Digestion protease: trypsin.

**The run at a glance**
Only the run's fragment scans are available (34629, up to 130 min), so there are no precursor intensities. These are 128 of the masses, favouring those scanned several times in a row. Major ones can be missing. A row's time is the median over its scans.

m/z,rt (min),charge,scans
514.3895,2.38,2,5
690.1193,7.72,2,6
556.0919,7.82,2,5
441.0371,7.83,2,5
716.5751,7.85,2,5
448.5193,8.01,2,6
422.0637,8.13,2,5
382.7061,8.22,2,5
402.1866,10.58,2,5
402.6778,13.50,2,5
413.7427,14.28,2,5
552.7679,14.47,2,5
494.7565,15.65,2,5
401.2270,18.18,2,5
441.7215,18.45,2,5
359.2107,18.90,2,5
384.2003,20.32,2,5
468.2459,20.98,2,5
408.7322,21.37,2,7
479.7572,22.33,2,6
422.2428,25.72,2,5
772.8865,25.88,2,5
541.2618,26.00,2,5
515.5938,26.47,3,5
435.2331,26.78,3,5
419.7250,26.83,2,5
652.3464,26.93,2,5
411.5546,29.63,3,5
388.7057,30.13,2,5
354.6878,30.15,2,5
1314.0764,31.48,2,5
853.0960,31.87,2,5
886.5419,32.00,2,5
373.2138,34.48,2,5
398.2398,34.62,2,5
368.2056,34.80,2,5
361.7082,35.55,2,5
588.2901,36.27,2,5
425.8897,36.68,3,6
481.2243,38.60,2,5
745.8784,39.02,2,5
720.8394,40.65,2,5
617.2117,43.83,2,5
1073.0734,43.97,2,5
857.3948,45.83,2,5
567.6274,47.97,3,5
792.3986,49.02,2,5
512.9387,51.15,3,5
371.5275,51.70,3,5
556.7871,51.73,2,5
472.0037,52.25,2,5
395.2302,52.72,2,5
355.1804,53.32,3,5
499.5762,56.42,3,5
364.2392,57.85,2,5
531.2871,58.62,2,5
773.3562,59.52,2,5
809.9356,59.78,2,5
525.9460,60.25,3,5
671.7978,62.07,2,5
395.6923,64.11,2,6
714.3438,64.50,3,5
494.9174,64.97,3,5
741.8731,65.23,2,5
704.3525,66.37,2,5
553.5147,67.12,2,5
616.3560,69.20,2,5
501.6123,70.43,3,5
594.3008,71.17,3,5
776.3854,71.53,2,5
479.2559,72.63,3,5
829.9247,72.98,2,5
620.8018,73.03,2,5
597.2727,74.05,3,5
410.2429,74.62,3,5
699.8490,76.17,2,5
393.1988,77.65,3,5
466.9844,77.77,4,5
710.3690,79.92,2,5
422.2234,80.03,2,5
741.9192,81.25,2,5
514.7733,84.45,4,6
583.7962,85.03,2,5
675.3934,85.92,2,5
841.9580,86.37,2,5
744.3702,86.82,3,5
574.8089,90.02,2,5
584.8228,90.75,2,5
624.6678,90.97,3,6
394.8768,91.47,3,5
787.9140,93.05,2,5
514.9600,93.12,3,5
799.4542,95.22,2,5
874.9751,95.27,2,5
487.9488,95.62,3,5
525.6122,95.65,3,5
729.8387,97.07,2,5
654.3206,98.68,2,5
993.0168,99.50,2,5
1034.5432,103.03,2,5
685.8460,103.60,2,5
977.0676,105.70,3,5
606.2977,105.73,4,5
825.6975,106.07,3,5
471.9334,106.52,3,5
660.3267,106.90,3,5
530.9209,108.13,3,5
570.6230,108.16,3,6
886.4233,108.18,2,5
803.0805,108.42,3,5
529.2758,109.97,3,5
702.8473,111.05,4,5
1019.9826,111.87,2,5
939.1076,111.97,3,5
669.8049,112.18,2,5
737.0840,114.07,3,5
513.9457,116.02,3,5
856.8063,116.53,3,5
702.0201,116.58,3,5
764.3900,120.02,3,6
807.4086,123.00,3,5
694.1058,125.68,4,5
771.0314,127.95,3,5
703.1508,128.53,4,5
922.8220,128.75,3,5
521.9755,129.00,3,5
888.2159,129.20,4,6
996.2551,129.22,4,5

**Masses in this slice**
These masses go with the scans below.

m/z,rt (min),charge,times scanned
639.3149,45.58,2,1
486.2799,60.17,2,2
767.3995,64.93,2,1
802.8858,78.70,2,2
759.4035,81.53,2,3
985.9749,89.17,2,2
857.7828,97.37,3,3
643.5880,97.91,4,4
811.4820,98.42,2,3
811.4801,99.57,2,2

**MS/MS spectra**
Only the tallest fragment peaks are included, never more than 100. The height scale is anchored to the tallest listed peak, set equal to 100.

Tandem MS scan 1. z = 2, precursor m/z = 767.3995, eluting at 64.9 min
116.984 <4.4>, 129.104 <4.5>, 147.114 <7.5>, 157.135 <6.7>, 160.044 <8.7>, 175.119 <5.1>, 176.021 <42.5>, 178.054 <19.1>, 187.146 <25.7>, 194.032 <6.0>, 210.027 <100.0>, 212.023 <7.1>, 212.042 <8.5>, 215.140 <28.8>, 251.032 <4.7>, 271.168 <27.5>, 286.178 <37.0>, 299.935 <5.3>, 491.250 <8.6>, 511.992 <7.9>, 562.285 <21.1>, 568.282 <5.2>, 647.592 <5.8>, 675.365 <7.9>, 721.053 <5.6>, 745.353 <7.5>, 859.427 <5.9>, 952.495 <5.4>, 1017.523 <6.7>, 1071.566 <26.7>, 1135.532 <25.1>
Assignments: y1 = 147.114, y5 = 491.250, y6 = 562.285, y7 = 675.365, y11 = 1135.532, y11²⁺ = 568.282, b2 = 215.140, b3 = 286.178, b8 = 859.427, y1-H2O = 129.104, a2 = 187.146
Call: TIAIGM[Oxidation]QQIATGDAK
Estimated probability: 0.99

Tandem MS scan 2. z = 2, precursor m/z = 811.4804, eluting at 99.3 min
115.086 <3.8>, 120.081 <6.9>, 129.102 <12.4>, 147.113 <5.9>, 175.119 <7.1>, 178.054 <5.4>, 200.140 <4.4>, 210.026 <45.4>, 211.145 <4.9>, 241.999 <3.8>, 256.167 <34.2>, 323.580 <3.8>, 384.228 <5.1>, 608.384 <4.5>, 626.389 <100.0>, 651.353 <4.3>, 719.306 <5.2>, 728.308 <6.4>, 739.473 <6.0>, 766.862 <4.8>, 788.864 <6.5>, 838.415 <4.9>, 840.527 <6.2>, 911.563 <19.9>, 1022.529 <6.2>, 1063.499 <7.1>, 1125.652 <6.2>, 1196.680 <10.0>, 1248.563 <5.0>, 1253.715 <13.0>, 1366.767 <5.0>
Assignments: y1 = 147.113, y6 = 626.389, y7 = 739.473, y8 = 840.527, y9 = 911.563, y11 = 1125.652, y12 = 1196.680, y13 = 1253.715, b3 = 256.167, y1-H2O = 129.102, y6-H2O = 608.384, a2 = 115.086, int. IP = 211.145
Call: AALIGADVATIPPATLK
Estimated probability: 0.99

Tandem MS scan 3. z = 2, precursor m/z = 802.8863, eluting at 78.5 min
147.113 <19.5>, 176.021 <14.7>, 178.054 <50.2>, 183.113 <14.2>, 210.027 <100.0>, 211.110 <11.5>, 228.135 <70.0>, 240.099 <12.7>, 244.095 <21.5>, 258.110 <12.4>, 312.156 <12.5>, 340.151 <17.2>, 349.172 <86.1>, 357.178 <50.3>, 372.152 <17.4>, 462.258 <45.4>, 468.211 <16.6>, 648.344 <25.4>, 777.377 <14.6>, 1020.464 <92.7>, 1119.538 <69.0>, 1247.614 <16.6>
Assignments: y1 = 147.113, y3 = 349.172, y4 = 462.258, y5 = 648.344, y6 = 777.377, y8 = 1020.464, y9 = 1119.538, y10 = 1247.614, b2 = 228.135, b3 = 357.178, b2-NH3 = 211.110, b3-NH3 = 340.151, b4-NH3 = 468.211, int. EQ-H2O = 240.099, int. NE = 244.095, int. EQ = 258.110, int. NEQ = 372.152
Call: INEQVNEEWISDK at M+1
Estimated probability: 0.99

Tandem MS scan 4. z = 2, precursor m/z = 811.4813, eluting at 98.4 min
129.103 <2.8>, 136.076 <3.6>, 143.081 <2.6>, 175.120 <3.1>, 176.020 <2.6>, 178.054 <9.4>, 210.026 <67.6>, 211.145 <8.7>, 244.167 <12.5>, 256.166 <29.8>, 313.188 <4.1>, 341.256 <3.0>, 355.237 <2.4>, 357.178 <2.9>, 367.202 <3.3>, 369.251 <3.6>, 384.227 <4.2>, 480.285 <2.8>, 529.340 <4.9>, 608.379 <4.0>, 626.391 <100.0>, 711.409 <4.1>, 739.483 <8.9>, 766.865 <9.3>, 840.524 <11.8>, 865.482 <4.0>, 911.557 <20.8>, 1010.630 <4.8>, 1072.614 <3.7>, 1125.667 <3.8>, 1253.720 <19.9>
The same precursor as scan 2. Shared peaks include scan 2's b3, y6, y7, y8, y9, y11 and y13.
Assignments: y5 = 529.340, y6 = 626.391, y7 = 739.483, y8 = 840.524, y9 = 911.557, y10 = 1010.630, y11 = 1125.667, y13 = 1253.720, b2 = 143.081, b3 = 256.166, b4 = 369.251, b8 = 711.409, y1-H2O = 129.103, y6-H2O = 608.379, b10-H2O = 865.482, a4 = 341.256, int. IP = 211.145, int. ALIG = 355.237, int. IGAD = 357.178, int. PPAT = 367.202, int. PPATL = 480.285
Call: AALIGADVATIPPATLK
Estimated probability: 0.99

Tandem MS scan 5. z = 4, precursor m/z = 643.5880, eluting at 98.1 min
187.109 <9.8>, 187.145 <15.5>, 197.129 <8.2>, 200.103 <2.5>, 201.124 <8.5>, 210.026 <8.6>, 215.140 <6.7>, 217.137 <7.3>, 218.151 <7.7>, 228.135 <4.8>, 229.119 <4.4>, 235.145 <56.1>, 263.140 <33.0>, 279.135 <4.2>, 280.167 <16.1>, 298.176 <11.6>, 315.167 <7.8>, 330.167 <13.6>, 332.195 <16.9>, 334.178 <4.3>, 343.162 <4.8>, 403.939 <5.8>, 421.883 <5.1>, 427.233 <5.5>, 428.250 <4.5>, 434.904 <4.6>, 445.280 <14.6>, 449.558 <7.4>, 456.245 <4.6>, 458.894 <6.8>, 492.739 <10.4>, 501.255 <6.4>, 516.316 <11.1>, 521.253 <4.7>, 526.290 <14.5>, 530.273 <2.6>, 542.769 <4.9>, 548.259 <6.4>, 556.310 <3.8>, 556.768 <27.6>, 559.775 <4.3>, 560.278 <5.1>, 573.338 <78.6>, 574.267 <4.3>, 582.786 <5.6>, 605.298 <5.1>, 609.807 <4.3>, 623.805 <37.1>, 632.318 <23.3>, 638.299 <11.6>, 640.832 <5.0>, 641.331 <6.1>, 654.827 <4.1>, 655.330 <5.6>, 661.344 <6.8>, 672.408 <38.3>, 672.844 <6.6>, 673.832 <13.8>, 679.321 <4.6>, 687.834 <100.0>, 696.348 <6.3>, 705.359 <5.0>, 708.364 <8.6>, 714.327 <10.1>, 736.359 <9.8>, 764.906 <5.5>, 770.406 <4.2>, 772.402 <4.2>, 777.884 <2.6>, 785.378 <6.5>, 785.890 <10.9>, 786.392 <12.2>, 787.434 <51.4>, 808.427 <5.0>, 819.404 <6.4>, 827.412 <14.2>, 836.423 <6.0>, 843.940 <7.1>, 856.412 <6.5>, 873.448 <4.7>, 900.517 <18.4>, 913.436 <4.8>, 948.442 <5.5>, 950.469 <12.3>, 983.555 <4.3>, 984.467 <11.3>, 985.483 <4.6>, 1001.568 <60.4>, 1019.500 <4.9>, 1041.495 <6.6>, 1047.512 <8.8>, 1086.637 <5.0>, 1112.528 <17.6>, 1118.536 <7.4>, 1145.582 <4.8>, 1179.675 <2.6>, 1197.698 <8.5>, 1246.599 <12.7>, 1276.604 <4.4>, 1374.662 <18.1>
Assignments: y2 = 218.151, y3 = 332.195, y4 = 445.280, y5 = 516.316, y6 = 573.338, y7 = 672.408, y8 = 787.434, y9 = 900.517, y10 = 1001.568, y12 = 1197.698, y23³⁺ = 770.406, b2 = 263.140, b3 = 334.178, b7 = 714.327, b9 = 948.442, b10 = 1047.512, b11 = 1118.536, b11²⁺ = 559.775, b12 = 1246.599, b12²⁺ = 623.805, b13 = 1374.662, b13²⁺ = 687.834, b13³⁺ = 458.894, b14²⁺ = 736.359, b15²⁺ = 785.890, b16²⁺ = 836.423, b18²⁺ = 950.469, y2-NH3 = 201.124, y3-NH3 = 315.167, y4-NH3 = 428.250, y6-NH3 = 556.310, y10-H2O = 983.555, y12-H2O = 1179.675, b13-NH3²⁺ = 679.321, b16-H2O²⁺ = 827.412, a2 = 235.145, int. TL-CO = 187.145, int. PV = 197.129, int. AQ = 200.103, int. TL = 215.140, int. LN = 228.135, int. LD = 229.119, int. PVT-H2O = 280.167, int. PVT = 298.176, int. TLD = 330.167, int. DVGA = 343.162, int. VAQQ = 427.233, int. PVTLD = 526.290, int. PHVAQQ = 661.344, b11²⁺+i = 560.278, b15²⁺+i = 786.392
Call: VYAGADHPHVAQQPVTLDVGALNAK
Estimated probability: 0.99

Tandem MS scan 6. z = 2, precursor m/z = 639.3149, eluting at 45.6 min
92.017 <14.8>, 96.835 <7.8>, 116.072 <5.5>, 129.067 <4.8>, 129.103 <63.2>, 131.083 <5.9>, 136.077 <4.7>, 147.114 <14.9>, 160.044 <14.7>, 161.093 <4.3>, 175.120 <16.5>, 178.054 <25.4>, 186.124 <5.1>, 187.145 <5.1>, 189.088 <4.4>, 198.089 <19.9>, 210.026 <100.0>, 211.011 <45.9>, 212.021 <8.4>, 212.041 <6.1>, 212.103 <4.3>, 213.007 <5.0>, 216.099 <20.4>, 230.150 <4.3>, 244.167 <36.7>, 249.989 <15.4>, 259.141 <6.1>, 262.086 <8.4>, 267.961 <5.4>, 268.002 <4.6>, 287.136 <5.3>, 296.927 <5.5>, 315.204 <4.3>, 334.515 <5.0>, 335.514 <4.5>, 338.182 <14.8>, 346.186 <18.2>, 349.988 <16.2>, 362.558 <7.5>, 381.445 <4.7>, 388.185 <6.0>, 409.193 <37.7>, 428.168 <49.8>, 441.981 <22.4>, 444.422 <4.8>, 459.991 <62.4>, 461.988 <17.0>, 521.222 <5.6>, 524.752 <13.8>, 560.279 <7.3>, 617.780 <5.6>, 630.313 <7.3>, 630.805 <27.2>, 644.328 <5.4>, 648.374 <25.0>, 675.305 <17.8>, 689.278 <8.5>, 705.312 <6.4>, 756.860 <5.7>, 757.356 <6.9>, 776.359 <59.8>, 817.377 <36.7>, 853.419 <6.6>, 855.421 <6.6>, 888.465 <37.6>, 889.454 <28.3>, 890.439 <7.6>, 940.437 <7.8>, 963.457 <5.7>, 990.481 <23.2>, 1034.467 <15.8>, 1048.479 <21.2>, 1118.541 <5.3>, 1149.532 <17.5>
Assignments: y1 = 175.120, y3 = 346.186, y5 = 560.279, y6 = 675.305, y7 = 776.359, y8 = 889.454, y9 = 990.481, y11 = 1118.541, b3 = 216.099, b4 = 287.136, b5 = 388.185, b3-H2O = 198.089, a2 = 131.083, a4 = 259.141
Call: ASGATITDVDGNR at M+1
Estimated probability: 0.85
Alternatives: KTC[Carbamidomethyl]PFSGANAPK (0.10)
More than one sequence is compatible with the scan.

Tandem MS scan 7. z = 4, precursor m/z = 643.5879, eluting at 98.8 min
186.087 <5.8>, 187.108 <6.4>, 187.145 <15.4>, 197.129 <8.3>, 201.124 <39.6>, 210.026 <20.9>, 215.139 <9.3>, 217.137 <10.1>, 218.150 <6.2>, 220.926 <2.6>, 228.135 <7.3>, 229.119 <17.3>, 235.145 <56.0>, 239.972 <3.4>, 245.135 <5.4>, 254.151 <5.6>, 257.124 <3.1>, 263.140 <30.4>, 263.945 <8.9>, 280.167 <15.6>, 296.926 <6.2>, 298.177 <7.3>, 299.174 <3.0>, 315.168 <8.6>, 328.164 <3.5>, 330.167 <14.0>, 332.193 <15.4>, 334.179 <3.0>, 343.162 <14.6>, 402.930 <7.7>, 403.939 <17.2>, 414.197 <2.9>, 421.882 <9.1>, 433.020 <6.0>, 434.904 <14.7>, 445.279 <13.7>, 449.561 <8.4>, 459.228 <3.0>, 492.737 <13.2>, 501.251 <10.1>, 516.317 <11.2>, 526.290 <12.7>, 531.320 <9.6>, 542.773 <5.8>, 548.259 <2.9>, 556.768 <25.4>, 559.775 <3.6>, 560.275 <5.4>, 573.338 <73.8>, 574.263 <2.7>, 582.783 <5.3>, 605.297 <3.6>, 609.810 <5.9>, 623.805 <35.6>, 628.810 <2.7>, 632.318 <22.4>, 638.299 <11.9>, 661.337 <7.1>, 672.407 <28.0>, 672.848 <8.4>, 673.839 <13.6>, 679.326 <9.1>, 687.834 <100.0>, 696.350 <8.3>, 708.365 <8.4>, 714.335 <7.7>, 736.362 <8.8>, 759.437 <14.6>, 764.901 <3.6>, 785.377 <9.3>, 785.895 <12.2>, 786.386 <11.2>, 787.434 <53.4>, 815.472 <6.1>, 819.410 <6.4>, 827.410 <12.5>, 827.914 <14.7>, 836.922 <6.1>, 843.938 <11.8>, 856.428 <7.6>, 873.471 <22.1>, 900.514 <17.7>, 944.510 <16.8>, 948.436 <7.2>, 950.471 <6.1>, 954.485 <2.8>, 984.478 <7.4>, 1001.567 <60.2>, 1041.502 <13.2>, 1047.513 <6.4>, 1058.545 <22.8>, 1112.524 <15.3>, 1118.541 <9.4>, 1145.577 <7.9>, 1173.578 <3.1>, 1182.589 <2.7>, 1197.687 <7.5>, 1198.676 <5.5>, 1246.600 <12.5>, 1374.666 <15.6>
The same precursor as scan 5. Shared peaks include scan 5's y4, y5, y6, y7, y8, y9, y10 and y12.
Assignments: y2 = 218.150, y3 = 332.193, y4 = 445.279, y5 = 516.317, y6 = 573.338, y7 = 672.407, y8 = 787.434, y9 = 900.514, y10 = 1001.567, y12 = 1197.687, b2 = 263.140, b3 = 334.179, b9 = 948.436, b10 = 1047.513, b11 = 1118.541, b11²⁺ = 559.775, b12 = 1246.600, b12²⁺ = 623.805, b13 = 1374.666, b13²⁺ = 687.834, b14²⁺ = 736.362, b15²⁺ = 785.895, b18²⁺ = 950.471, y2-NH3 = 201.124, y3-NH3 = 315.168, b13-NH3²⁺ = 679.326, b16-H2O²⁺ = 827.410, a2 = 235.145, int. NA = 186.087, int. TL-CO = 187.145, int. PV = 197.129, int. TL = 215.139, int. LN = 228.135, int. LD = 229.119, int. QQ = 257.124, int. PVT-H2O = 280.167, int. PVT = 298.177, int. VAQ = 299.174, int. AQQ = 328.164, int. TLD = 330.167, int. DVGA = 343.162, int. PVTLD = 526.290, b16-H2O²⁺+i = 827.914
Call: VYAGADHPHVAQQPVTLDVGALNAK
Estimated probability: 0.99

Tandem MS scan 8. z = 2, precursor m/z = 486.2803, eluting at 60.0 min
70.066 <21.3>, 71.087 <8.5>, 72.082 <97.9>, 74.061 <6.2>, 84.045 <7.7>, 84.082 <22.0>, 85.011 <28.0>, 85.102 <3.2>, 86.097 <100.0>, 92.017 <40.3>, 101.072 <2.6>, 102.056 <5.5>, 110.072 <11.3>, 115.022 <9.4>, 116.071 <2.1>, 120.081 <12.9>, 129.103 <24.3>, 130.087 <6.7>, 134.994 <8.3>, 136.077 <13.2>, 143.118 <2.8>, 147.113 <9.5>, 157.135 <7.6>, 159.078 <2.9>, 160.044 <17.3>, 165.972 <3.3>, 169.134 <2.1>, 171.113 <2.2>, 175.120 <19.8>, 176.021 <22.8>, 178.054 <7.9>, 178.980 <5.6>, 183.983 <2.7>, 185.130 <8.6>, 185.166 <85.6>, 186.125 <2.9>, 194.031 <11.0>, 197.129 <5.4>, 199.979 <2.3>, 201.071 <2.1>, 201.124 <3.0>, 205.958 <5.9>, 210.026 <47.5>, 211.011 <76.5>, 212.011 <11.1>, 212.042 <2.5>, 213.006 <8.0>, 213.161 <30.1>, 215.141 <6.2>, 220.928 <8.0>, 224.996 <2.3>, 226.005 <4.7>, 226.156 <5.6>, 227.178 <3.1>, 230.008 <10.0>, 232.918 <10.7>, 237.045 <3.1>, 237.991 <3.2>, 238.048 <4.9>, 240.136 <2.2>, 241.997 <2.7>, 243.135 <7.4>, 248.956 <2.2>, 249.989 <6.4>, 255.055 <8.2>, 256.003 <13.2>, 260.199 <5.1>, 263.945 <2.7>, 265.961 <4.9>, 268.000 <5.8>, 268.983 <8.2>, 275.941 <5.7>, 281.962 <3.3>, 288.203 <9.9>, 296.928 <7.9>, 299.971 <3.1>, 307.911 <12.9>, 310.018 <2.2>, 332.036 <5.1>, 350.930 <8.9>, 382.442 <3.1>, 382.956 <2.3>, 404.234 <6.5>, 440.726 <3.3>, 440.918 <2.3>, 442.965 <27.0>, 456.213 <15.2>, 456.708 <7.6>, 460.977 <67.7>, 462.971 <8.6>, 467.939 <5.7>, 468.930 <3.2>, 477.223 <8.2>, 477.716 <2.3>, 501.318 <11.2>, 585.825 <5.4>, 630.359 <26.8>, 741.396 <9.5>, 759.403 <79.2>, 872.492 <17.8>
Assignments: y1 = 175.120, y2 = 288.203, y4 = 501.318, y5 = 630.359, y6 = 759.403, y7 = 872.492, b2 = 213.161, y6-H2O = 741.396, a2 = 185.166, imm V = 72.082, imm E-H2O = 84.045, imm L/I = 86.097, imm E = 102.056
Call: VLEENVLR
Estimated probability: 0.99

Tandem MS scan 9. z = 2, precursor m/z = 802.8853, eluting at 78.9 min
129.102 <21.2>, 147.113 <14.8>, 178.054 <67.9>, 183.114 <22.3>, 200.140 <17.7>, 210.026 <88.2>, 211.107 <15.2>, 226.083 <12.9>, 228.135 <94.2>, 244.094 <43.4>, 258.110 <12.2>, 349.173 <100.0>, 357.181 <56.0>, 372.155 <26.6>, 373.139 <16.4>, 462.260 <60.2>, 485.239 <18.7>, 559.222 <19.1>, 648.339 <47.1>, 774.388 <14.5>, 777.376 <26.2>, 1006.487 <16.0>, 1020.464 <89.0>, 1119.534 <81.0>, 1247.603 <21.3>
Assignments: y1 = 147.113, y3 = 349.173, y4 = 462.260, y5 = 648.339, y6 = 777.376, y8 = 1020.464, y9 = 1119.534, y10 = 1247.603, b2 = 228.135, b3 = 357.181, b4 = 485.239, y1-H2O = 129.102, b2-NH3 = 211.107, a2 = 200.140, int. NE-H2O = 226.083, int. NE = 244.094, int. EQ = 258.110, int. NEQ = 372.155, int. NEE = 373.139
Call: INEQVNEEWISDK at M+1
Estimated probability: 0.99

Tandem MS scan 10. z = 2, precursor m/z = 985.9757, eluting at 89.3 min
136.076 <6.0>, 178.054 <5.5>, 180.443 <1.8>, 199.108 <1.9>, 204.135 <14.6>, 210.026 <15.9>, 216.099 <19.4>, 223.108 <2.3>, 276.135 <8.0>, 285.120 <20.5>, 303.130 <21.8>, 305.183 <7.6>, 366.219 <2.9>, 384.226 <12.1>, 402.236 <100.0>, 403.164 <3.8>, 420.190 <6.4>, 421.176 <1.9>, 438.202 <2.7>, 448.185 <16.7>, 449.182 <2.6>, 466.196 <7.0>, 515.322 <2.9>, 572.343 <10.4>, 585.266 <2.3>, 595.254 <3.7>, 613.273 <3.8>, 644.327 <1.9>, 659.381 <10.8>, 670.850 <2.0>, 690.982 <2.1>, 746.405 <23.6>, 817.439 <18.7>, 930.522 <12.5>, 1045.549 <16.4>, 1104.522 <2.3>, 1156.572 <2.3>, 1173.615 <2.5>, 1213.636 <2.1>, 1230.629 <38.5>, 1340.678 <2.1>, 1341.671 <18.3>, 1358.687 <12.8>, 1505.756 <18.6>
Assignments: y2 = 204.135, y3 = 305.183, y4 = 402.236, y5 = 515.322, y6 = 572.343, y7 = 659.381, y8 = 746.405, y9 = 817.439, y10 = 930.522, y11 = 1045.549, y12 = 1173.615, y13 = 1230.629, y14 = 1358.687, y15 = 1505.756, b2 = 216.099, b3 = 303.130, b4 = 466.196, b5 = 613.273, y4-H2O = 384.226, y12-NH3 = 1156.572, y14-H2O = 1340.678, y14-NH3 = 1341.671, y14-H2O²⁺ = 670.850, b3-H2O = 285.120, b4-H2O = 448.185, b5-H2O = 595.254, a4 = 438.202, a5 = 585.266, int. PT = 199.108, int. FQ = 276.135, imm Y = 136.076
Call: TNSYFQGQDLASSGLPTGK
Estimated probability: 0.99

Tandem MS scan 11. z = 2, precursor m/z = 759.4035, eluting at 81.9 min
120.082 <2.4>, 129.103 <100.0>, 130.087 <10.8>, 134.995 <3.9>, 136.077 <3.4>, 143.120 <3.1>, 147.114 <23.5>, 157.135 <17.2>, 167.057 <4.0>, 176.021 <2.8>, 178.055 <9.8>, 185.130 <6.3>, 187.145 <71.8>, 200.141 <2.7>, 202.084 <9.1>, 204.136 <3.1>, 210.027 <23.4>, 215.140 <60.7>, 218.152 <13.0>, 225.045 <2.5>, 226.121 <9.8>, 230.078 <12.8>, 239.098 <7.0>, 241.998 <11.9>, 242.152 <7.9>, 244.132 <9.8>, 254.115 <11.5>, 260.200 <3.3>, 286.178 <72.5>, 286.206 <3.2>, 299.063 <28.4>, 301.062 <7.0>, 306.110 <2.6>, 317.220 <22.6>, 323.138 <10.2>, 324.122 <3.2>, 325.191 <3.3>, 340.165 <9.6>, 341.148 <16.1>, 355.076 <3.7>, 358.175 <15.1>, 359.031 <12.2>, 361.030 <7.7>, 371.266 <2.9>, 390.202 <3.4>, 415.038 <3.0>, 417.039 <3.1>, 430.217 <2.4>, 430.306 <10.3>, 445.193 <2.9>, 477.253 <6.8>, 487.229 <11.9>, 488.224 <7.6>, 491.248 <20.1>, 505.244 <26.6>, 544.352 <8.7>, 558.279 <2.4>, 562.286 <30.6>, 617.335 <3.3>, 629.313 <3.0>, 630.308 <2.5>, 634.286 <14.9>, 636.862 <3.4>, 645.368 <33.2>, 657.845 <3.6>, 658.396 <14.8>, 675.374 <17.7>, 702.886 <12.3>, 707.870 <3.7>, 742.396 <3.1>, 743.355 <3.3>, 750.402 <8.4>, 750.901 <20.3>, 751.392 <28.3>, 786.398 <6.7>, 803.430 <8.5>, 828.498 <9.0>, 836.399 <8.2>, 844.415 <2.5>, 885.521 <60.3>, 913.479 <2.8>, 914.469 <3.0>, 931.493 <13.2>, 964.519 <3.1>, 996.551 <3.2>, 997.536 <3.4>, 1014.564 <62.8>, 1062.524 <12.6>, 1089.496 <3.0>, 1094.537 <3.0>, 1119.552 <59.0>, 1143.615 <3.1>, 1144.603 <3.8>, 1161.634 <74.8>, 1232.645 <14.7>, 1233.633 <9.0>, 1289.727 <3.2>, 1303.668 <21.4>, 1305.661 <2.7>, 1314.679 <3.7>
Against scan 1, this peptide measures about 15.99 Da lighter. Shared peaks include scan 1's b2, b3, y1, y5, y6 and y7. Shifted by that mass: scan 1's y11 to 1119.552.
Assignments: y1 = 147.114, y2 = 218.152, y4 = 390.202, y5 = 491.248, y6 = 562.286, y7 = 675.374, y8 = 803.430, y9 = 931.493, y10 = 1062.524, y11 = 1119.552, y12 = 1232.645, y13 = 1303.668, b2 = 215.140, b3 = 286.178, y1-H2O = 129.103, y1-NH3 = 130.087, y2-H2O = 200.141, y8-NH3 = 786.398, y9-H2O = 913.479, y9-NH3 = 914.469, a2 = 187.145, p-H2O²⁺ = 750.402, p-NH3²⁺ = 750.901, int. AIG = 242.152, int. IGMQ = 430.217
Call: TIAIGMQQIATGDAK
Estimated probability: 0.99
Further peaks fit a co-eluting peptide: NDKFEGGINNLGLK/2 at m/z 759.90, with b2 = 230.078, y2 = 260.200, y3 = 317.220, b3 = 358.175, y4 = 430.306, b4 = 505.244, y5 = 544.352, b5 = 634.286, y6 = 658.396, y8 = 828.498, y9 = 885.521, y10 = 1014.564, b10 = 1089.496, y11 = 1161.634, y12 = 1289.727

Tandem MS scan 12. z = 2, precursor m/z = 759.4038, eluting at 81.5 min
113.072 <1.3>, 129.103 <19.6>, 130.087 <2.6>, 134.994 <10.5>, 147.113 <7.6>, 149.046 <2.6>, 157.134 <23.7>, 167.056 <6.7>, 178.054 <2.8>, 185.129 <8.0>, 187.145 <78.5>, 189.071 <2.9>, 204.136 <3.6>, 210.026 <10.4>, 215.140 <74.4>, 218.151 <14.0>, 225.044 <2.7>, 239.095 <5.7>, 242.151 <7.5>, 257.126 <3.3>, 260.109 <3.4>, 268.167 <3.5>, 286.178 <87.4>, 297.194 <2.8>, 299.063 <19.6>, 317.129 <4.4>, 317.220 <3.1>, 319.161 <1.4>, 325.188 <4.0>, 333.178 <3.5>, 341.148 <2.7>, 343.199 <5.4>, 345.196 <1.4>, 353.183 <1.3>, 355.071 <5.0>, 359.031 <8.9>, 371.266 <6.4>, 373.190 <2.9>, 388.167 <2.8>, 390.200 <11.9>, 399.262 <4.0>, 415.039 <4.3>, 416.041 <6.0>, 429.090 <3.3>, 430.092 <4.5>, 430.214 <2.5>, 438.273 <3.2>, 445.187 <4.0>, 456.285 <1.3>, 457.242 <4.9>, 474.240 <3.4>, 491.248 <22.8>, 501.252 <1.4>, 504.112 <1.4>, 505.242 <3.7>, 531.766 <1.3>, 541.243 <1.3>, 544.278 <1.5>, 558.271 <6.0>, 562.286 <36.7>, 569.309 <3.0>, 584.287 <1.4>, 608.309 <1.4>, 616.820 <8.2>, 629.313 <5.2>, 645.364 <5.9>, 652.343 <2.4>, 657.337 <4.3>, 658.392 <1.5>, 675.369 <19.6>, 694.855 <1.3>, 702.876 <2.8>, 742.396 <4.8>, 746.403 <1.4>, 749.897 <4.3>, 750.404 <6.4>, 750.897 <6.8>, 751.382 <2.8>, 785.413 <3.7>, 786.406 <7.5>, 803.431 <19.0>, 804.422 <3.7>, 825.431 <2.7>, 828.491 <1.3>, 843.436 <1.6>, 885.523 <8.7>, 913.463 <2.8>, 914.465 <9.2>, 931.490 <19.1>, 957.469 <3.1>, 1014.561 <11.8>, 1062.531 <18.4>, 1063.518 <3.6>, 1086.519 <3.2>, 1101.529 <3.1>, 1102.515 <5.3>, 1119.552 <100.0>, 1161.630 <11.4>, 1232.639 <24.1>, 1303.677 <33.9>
The same precursor as scan 11 and at about the same time. Shared peaks include that scan's y6, y7, y8, y9, y10, y11, y12 and y13.
Assignments: y1 = 147.113, y2 = 218.151, y3 = 333.178, y4 = 390.200, y5 = 491.248, y6 = 562.286, y7 = 675.369, y8 = 803.431, y9 = 931.490, y10 = 1062.531, y10²⁺ = 531.766, y11 = 1119.552, y12 = 1232.639, y12²⁺ = 616.820, y13 = 1303.677, y13²⁺ = 652.343, b2 = 215.140, b3 = 286.178, b4 = 399.262, b5 = 456.285, b8 = 843.436, y1-H2O = 129.103, y1-NH3 = 130.087, y6-H2O = 544.278, y8-H2O = 785.413, y8-NH3 = 786.406, y9-NH3 = 914.465, y9-H2O²⁺ = 457.242, y12-NH3²⁺ = 608.309, b3-H2O = 268.167, b5-H2O = 438.273, b6-H2O = 569.309, b8-H2O = 825.431, a2 = 187.145, a4 = 371.266, p-H2O²⁺ = 750.404, p-NH3²⁺ = 750.897, int. IA-CO = 157.134, int. IA = 185.129, int. GM = 189.071, int. QI = 242.151, int. QQ = 257.126, int. MQ = 260.109, int. GMQ = 317.129, int. IATG = 343.199, int. AIGM = 373.190, int. MQQ = 388.167, int. IGMQ = 430.214, int. GMQQ = 445.187, int. MQQI = 501.252
Call: TIAIGMQQIATGDAK
Estimated probability: 0.99

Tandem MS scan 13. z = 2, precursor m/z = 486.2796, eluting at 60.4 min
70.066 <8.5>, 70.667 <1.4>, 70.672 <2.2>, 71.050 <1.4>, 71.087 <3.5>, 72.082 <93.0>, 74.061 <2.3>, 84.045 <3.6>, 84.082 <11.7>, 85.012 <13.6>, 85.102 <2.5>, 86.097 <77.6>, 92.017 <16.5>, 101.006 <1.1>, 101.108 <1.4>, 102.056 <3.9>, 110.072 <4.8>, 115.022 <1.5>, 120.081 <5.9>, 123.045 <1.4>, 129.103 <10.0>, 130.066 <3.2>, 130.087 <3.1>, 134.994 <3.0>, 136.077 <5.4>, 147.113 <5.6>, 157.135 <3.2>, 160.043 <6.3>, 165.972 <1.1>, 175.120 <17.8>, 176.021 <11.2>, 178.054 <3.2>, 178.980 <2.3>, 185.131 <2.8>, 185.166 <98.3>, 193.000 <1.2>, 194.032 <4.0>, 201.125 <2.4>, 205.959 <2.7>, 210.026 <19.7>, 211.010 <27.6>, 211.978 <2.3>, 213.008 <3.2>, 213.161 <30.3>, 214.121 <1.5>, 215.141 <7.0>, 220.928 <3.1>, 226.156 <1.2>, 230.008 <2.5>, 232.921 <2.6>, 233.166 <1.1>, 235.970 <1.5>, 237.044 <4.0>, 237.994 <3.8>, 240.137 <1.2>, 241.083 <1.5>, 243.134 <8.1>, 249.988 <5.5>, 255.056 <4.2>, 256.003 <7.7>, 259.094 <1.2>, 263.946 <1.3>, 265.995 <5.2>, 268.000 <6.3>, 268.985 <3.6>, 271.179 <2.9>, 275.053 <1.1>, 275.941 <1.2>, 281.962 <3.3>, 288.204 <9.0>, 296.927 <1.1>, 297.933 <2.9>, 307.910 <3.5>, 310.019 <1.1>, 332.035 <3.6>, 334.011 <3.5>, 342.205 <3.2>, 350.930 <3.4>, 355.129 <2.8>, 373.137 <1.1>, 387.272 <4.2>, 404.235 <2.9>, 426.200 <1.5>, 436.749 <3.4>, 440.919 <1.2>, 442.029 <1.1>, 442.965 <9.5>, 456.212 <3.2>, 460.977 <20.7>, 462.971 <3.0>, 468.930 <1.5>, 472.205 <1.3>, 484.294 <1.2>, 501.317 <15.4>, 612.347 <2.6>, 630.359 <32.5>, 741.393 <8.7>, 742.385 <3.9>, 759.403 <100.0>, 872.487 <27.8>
Same precursor as scan 8 and at about the same time. The peaks in common include that scan's b2, y1, y2, y4, y5, y6 and y7.
Assignments: y1 = 175.120, y2 = 288.204, y3 = 387.272, y4 = 501.317, y5 = 630.359, y6 = 759.403, y7 = 872.487, y7²⁺ = 436.749, b2 = 213.161, b3 = 342.205, y2-NH3 = 271.179, y4-NH3 = 484.294, y5-H2O = 612.347, y6-H2O = 741.393, a2 = 185.166, int. NV = 214.121, int. LE-CO = 215.141, int. EE-H2O = 241.083, int. LE = 243.134, int. EE = 259.094, int. EEN-H2O = 355.129, int. EEN = 373.137, int. EENV = 472.205, imm V = 72.082, imm E-H2O = 84.045, imm L/I = 86.097, imm E = 102.056
Call: VLEENVLR
Estimated probability: 0.99

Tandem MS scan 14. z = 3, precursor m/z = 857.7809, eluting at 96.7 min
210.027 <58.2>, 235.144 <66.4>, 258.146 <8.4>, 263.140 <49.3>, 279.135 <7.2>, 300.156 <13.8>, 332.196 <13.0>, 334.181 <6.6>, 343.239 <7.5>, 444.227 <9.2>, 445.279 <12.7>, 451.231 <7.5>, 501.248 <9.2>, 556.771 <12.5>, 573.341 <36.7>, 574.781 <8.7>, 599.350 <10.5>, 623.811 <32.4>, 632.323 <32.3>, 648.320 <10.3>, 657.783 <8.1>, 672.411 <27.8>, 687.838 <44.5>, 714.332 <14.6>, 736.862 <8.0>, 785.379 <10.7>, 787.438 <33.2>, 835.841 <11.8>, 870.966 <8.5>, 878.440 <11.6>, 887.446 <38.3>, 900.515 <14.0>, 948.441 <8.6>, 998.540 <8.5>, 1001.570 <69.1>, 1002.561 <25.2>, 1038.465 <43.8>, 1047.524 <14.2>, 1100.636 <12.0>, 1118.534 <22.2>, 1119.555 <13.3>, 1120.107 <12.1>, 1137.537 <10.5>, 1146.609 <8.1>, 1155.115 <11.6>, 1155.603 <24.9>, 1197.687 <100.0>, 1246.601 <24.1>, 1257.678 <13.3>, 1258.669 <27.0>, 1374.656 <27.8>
The same neutral mass as scan 7, at another charge, but 2 min earlier. Shared peaks include that scan's y3, y4, y6, y7, y8, y9, y10 and y12.
Assignments: y3 = 332.196, y4 = 445.279, y6 = 573.341, y7 = 672.411, y8 = 787.438, y9 = 900.515, y10 = 1001.570, y11 = 1100.636, y12 = 1197.687, y12²⁺ = 599.350, y23²⁺ = 1155.115, b2 = 263.140, b3 = 334.181, b7 = 714.332, b9 = 948.441, b10 = 1047.524, b11 = 1118.534, b12 = 1246.601, b12²⁺ = 623.811, b13 = 1374.656, b13²⁺ = 687.838, y23-NH3²⁺ = 1146.609, b5-H2O = 444.227, a2 = 235.144
Call: VYAGADHPHVAQQPVTLDVGALNAK
Estimated probability: 0.99

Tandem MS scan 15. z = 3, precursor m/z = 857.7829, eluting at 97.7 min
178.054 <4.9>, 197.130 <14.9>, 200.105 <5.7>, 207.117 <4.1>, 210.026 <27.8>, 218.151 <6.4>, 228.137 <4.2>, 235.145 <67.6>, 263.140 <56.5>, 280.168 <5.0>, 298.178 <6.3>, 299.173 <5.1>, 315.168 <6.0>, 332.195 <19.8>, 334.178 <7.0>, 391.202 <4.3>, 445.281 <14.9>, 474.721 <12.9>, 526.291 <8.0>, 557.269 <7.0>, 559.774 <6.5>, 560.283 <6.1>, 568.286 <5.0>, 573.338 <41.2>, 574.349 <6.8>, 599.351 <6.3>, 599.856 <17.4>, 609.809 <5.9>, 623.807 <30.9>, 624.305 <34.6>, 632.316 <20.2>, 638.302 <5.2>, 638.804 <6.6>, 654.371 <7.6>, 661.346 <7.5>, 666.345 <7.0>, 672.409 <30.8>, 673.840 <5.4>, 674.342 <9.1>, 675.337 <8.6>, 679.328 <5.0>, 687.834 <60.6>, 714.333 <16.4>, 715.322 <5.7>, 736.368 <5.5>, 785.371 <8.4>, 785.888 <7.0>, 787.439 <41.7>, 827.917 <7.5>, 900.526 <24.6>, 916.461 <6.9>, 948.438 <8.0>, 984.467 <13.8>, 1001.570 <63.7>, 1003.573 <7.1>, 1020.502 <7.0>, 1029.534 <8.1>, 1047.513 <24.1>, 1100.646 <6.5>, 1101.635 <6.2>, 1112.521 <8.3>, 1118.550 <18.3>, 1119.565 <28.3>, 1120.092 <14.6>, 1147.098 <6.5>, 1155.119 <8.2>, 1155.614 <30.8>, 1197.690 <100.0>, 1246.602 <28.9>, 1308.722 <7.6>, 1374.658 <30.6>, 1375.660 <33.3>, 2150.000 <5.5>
The same neutral mass as scan 5, in a different charge state and at about the same time. Recurring here: that scan's y3, y4, y6, y7, y8, y9, y10 and y12.
Assignments: y2 = 218.151, y3 = 332.195, y4 = 445.281, y6 = 573.338, y7 = 672.409, y8 = 787.439, y9 = 900.526, y10 = 1001.570, y11 = 1100.646, y12 = 1197.690, y12²⁺ = 599.351, y23²⁺ = 1155.119, b2 = 263.140, b3 = 334.178, b4 = 391.202, b7 = 714.333, b9 = 948.438, b9²⁺ = 474.721, b10 = 1047.513, b11 = 1118.550, b11²⁺ = 559.774, b12 = 1246.602, b12²⁺ = 623.807, b13 = 1374.658, b13²⁺ = 687.834, b14²⁺ = 736.368, b15²⁺ = 785.888, y3-NH3 = 315.168, y13-NH3 = 1308.722, y13-H2O²⁺ = 654.371, b13-NH3²⁺ = 679.328, b16-NH3²⁺ = 827.917, a2 = 235.145, int. PV = 197.130, int. AQ = 200.105, int. LN = 228.137, int. PVT-H2O = 280.168, int. PVT = 298.178, int. VAQ = 299.173, int. PVTLD = 526.291, int. PHVAQQ = 661.346, b12²⁺+i = 624.305, b13+i = 1375.660
Call: VYAGADHPHVAQQPVTLDVGALNAK
Estimated probability: 0.99

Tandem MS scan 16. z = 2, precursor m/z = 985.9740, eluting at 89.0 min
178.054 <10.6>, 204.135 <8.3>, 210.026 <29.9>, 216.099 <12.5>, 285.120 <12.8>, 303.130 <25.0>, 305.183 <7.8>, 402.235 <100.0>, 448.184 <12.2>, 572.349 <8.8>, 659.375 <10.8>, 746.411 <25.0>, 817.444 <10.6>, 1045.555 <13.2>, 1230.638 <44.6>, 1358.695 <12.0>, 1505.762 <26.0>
The same precursor as scan 10 and at about the same time. The peaks in common include scan 10's y4, y7, y8, y9, y11, y13, y14 and y15.
Assignments: y2 = 204.135, y3 = 305.183, y4 = 402.235, y7 = 659.375, y8 = 746.411, y9 = 817.444, y11 = 1045.555, y13 = 1230.638, y14 = 1358.695, y15 = 1505.762, b2 = 216.099, b3 = 303.130, b3-H2O = 285.120, b4-H2O = 448.184
Call: TNSYFQGQDLASSGLPTGK
Estimated probability: 0.99

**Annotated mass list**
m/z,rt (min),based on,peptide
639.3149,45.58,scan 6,ASGATITDVDGNR at M+1
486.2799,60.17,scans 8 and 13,VLEENVLR
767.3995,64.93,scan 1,TIAIGM[Oxidation]QQIATGDAK
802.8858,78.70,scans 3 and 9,INEQVNEEWISDK at M+1
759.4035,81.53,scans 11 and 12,TIAIGMQQIATGDAK
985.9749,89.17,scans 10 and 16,TNSYFQGQDLASSGLPTGK
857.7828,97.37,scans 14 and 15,VYAGADHPHVAQQPVTLDVGALNAK
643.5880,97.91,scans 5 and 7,VYAGADHPHVAQQPVTLDVGALNAK
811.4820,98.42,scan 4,AALIGADVATIPPATLK
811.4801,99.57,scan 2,AALIGADVATIPPATLK